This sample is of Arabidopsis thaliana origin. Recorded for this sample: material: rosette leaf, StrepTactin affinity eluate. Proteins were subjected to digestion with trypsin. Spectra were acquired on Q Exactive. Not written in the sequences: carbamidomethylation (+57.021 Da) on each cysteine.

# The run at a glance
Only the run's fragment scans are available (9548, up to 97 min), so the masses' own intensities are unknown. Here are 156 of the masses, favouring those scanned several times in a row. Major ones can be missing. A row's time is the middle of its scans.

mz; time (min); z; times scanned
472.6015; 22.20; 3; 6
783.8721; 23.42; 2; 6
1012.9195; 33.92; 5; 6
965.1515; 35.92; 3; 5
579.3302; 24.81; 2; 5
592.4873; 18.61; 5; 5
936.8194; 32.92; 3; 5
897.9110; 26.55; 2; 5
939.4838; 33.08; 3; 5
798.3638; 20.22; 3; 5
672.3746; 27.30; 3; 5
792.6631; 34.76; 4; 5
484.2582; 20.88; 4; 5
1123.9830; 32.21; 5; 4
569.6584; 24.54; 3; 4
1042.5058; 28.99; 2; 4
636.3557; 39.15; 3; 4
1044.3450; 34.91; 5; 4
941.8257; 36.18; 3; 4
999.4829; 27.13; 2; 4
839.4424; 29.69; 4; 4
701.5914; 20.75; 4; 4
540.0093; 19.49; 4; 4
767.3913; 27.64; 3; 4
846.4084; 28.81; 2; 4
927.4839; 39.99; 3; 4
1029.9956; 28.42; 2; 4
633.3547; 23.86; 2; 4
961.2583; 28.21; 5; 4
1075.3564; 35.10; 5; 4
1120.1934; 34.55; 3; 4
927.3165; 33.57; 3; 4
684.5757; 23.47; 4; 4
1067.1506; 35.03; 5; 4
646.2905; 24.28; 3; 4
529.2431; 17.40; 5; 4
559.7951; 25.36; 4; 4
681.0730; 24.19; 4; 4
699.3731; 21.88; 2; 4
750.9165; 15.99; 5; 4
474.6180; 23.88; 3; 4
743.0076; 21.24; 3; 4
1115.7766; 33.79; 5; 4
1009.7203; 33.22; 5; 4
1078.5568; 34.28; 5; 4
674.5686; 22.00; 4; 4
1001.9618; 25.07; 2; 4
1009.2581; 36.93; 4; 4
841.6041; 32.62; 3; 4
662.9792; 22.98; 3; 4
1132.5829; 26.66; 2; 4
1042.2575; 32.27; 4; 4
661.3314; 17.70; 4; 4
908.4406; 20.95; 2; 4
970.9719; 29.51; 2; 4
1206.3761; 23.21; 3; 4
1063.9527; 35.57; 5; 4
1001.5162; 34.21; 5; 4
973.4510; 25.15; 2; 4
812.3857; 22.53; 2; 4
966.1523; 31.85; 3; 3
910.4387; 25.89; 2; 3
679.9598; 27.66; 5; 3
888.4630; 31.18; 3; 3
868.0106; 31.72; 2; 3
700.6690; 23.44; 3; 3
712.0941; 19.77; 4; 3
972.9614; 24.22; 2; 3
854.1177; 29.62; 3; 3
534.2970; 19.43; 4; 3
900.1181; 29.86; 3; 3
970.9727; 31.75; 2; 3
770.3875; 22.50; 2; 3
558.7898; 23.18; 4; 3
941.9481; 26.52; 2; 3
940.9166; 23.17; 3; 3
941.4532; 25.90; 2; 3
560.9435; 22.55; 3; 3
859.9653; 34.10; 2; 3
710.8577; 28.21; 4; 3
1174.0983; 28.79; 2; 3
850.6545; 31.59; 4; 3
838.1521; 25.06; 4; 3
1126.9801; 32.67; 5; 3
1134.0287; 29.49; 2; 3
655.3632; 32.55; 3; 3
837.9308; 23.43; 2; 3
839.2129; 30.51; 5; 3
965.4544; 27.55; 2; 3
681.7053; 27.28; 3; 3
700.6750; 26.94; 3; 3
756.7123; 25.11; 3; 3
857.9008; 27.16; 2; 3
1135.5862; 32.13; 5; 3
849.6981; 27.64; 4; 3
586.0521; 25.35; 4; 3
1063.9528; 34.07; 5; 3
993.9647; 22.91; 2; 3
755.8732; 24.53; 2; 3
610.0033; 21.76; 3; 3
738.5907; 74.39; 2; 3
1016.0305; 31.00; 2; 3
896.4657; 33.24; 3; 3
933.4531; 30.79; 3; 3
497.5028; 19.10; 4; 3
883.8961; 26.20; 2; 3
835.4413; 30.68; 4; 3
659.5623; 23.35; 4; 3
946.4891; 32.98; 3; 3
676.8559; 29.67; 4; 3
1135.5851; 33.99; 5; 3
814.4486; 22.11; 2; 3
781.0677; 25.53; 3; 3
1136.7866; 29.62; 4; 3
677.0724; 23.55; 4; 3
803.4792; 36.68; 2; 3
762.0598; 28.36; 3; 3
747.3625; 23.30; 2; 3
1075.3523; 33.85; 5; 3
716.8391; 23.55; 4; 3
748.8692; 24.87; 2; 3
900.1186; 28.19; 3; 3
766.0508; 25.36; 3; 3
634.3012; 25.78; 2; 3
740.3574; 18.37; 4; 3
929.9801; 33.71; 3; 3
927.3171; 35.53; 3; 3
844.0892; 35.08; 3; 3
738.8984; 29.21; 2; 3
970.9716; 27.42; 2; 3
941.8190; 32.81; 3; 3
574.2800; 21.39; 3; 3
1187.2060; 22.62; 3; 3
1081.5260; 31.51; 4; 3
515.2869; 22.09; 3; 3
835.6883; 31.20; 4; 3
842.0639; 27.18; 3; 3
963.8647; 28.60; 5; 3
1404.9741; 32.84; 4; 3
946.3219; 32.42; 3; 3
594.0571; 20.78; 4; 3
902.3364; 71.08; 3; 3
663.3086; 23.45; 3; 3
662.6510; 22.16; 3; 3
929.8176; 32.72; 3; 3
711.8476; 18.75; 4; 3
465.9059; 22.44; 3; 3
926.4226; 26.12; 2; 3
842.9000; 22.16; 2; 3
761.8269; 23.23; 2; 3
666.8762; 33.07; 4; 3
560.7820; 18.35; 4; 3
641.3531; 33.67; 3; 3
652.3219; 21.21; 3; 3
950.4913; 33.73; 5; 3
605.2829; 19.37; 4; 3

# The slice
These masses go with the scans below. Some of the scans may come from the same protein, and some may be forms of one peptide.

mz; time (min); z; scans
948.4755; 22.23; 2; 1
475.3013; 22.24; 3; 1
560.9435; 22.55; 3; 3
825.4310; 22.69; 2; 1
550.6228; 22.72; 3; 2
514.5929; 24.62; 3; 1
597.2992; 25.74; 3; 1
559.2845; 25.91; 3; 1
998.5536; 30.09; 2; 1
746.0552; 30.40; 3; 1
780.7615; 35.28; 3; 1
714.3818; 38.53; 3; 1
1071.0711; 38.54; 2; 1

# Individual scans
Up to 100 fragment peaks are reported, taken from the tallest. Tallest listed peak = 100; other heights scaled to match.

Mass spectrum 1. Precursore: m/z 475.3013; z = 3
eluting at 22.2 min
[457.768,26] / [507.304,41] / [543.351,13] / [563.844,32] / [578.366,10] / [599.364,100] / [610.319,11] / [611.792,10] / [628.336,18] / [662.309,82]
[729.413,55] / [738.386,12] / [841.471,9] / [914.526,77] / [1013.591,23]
Suggested sequence: LIALVGKGEVSPLK
Chance of being right: 0.90
What each peak is: y9^2 at 457.768, y10^2 at 507.304, y5 at 543.351, y11^2 at 563.844, y12^2 at 599.364, y7 at 729.413, y9 at 914.526, y10 at 1013.591

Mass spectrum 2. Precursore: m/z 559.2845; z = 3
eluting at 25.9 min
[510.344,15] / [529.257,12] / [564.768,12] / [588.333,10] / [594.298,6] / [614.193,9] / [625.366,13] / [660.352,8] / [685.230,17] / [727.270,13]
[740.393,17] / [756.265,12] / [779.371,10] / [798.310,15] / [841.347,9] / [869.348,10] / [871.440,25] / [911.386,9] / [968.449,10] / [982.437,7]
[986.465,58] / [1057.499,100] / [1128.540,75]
Suggested sequence: FVTSLAADMDDHILK
Chance of being right: 0.99
What each peak is: y4 at 510.344, y9^2 at 529.257, y10^2 at 564.768, y5 at 625.366, y6 at 740.393, y7 at 871.440, y8-H2O at 968.449, y8 at 986.465, y9 at 1057.499, y10 at 1128.540

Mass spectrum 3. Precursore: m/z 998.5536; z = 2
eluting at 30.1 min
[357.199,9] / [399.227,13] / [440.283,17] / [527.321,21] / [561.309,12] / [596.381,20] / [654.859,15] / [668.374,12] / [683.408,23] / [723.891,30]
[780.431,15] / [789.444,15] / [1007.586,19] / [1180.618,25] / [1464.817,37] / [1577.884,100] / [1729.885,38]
Suggested sequence: GVKPTLSPNLNTLELIEAS
Chance of being right: 0.90
What each peak is: KPTL internal at 440.283, b11^2 at 561.309, b6 at 596.381, b13^2 at 668.374, b7 at 683.408, b14-H2O^2 at 723.891, b15-H2O^2 at 780.431, b15^2 at 789.444, b10 at 1007.586, b14 at 1464.817, b15 at 1577.884

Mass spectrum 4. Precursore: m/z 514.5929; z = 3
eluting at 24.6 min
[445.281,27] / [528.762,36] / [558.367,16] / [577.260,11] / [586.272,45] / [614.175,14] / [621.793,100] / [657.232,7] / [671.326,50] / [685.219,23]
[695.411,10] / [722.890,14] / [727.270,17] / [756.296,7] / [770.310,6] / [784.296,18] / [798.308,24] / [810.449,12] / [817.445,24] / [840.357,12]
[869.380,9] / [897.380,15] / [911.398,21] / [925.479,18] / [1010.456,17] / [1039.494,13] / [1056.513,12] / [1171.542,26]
Suggested sequence: SLVADMDDHILKGQ
Chance of being right: 0.99
What each peak is: y4 at 445.281, y9^2 at 528.762, y5 at 558.367, y10-H2O^2 at 577.260, y10^2 at 586.272, y11^2 at 621.793, y12^2 at 671.326, y6 at 695.411, y7 at 810.449, y8 at 925.479, y9-NH3 at 1039.494, y9 at 1056.513, y10 at 1171.542

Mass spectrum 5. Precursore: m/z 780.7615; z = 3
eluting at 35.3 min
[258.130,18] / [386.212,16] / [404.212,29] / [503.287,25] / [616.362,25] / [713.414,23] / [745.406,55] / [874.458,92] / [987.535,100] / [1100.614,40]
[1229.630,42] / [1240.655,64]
Suggested sequence: AKEIATVQQAAELIEELVQEK
Chance of being right: 0.90
What each peak is: y3 at 404.212, y4 at 503.287, y5 at 616.362, b7 at 713.414, y6 at 745.406, y7 at 874.458, y8 at 987.535, y9 at 1100.614, b12 at 1240.655

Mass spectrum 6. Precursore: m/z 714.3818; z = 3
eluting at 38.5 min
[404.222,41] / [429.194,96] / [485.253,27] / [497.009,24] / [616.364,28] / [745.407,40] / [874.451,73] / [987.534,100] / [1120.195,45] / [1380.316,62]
Against scan 5, the neutral mass is about 199.14 Da lighter. Recurring here: scan 5's y5, y6, y7 and y8.
Suggested sequence: EIATVQQAAELIEELVQEK
Chance of being right: 0.60
What each peak is: y5 at 616.364, y6 at 745.407, y7 at 874.451, y8 at 987.534

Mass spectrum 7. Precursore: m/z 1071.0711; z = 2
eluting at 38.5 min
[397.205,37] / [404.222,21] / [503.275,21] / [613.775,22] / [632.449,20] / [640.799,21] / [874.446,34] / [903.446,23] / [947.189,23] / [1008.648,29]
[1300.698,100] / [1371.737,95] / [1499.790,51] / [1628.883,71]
Compared with scan 5, the neutral mass is about 199.14 Da lighter. Recurring here: scan 5's y3, y4 and y7.
Suggested sequence: EIATVQQAAELIEELVQEK
Chance of being right: 0.90
What each peak is: b4-H2O at 397.205, y3 at 404.222, y4 at 503.275, y7 at 874.446, y11 at 1300.698, y12 at 1371.737, y13 at 1499.790

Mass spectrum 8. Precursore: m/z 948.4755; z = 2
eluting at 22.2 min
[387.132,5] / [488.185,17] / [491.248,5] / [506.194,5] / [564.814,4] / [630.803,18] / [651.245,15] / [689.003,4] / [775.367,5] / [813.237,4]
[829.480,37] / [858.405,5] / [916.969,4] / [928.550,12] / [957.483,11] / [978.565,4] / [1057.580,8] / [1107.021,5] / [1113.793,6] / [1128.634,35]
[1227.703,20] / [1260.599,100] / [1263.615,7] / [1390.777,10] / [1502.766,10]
Suggested sequence: (+42.01)-AM(+15.99)SGTYVAEVPLKGSAEK
Chance of being right: 0.90
What each peak is: b4-H2O at 387.132, b5-H2O at 488.185, y5 at 491.248, b5 at 506.194, y11^2 at 564.814, b6-H2O at 651.245, b8-CH4SO at 775.367, y8 at 829.480, y9 at 928.550, y10 at 1057.580, y11 at 1128.634, y12 at 1227.703, y13 at 1390.777

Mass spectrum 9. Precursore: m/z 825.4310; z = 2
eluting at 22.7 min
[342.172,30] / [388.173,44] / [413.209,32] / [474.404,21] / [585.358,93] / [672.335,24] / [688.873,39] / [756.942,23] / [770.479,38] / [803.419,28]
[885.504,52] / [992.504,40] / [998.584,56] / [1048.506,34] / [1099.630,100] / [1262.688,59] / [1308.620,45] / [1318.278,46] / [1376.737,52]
Suggested sequence: SWNYTLDGKPEVIK
Chance of being right: 0.99
What each peak is: y5 at 585.358, y12^2 at 688.873, y7 at 770.479, y8 at 885.504, y9 at 998.584, y10 at 1099.630, y11 at 1262.688, y12 at 1376.737

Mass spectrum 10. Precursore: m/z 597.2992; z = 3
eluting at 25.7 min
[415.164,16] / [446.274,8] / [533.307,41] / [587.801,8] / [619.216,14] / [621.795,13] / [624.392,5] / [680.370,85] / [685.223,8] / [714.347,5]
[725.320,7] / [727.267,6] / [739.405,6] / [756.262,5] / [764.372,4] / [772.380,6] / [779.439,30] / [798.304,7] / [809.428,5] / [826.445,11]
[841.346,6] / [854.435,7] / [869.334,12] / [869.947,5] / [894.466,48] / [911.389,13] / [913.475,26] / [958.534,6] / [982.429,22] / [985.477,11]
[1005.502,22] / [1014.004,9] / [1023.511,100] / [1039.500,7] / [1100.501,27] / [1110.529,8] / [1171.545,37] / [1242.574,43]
Relative to scan 2, this peptide measures about 114.04 Da heavier. Moved by the same mass: that scan's y4 to 624.392 (y5 here), y5 to 739.405 (y6 here), y6 to 854.435 (y7 here), y7 to 985.477 (y8 here), y8 to 1100.501 (y9 here).
Suggested sequence: FVTSLAADMDDHILKN
Chance of being right: 0.99
What each peak is: y11^2 at 621.795, y5 at 624.392, y6 at 739.405, y14^2 at 772.380, y7 at 854.435, y8 at 985.477, y9 at 1100.501, y10 at 1171.545, y11 at 1242.574

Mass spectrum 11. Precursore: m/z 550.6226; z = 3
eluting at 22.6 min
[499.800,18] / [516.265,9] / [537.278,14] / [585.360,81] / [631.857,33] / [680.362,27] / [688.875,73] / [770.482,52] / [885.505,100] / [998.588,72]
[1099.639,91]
The same neutral mass as scan 9, at another charge and at about the same time. Shared peaks include that scan's y5, y7, y8, y9, y10 and y12^2.
Suggested sequence: SWNYTLDGKPEVIK
Chance of being right: 0.99
What each peak is: y9^2 at 499.800, y5 at 585.360, y11^2 at 631.857, y12-NH3^2 at 680.362, y12^2 at 688.875, y7 at 770.482, y8 at 885.505, y9 at 998.588, y10 at 1099.639

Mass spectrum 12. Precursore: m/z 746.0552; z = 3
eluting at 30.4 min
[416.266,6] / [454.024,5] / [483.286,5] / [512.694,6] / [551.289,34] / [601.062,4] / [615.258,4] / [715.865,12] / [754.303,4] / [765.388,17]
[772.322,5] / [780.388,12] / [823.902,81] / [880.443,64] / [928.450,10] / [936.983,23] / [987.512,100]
Suggested sequence: YVTLLSETLDGLEDRDAVAR
Chance of being right: 0.90
What each peak is: y4 at 416.266, y10^2 at 551.289, y13^2 at 715.865, y14^2 at 780.388, y15^2 at 823.902, y16^2 at 880.443, y17^2 at 936.983, y18^2 at 987.512

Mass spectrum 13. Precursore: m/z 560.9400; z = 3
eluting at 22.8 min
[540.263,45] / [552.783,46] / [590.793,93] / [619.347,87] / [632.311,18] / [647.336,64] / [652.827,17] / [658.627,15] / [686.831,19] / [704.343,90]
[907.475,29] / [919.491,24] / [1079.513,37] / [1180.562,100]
Suggested sequence: SWNITCDGKPEVFK
Chance of being right: 0.90
What each peak is: y9^2 at 540.263, y10^2 at 590.793, y5 at 619.347, y11^2 at 647.336, y12^2 at 704.343, y8 at 919.491, y9 at 1079.513, y10 at 1180.562

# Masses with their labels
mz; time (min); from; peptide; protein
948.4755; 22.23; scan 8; (+42.01)-AM(+15.99)SGTYVAEVPLKGSAEK; a variant or close relative of F10B6.35 (Q9LQT7)
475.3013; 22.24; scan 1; LIALVGKGEVSPLK; At2g21860/F7D8.18 (Q9SJ13)
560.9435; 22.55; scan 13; SWNITCDGKPEVFK; F10B6.35 (Q9LQT7)
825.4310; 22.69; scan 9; SWNYTLDGKPEVIK; F10B6.35 (Q9LQT7)
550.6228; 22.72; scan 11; SWNYTLDGKPEVIK; F10B6.35 (Q9LQT7)
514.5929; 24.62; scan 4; SLVADMDDHILKGQ; F10B6.35 (Q9LQT7)
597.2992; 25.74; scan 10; FVTSLAADMDDHILKN; hypothetical protein (A0A178W9B3)
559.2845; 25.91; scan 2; FVTSLAADMDDHILK; hypothetical protein (A0A178W9B3)
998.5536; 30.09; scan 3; GVKPTLSPNLNTLELIEAS; HCAR
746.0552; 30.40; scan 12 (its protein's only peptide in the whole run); YVTLLSETLDGLEDRDAVAR; At4g37920 (rests on one peptide)
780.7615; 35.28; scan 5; AKEIATVQQAAELIEELVQEK; ACP5
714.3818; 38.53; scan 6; EIATVQQAAELIEELVQEK (uncertain); ACP5, if the peptide is right
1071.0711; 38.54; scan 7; EIATVQQAAELIEELVQEK; ACP5

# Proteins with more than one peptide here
- Scans 2 and 10: 2 peptides of hypothetical protein (At1g14950, A0A178W9B3). These scans cover residues 136-151 of its 155 residues.
- Scans 4, 8, 9, 11 and 13: 4 peptides of F10B6.35 (Q9LQT7) or of its close relatives.
- Scans 5 and 7: 2 peptides of Acyl carrier protein 5, chloroplastic (ACP5, O04652). These scans cover residues 117-137 of its 139 residues. Scan 6 may belong here too.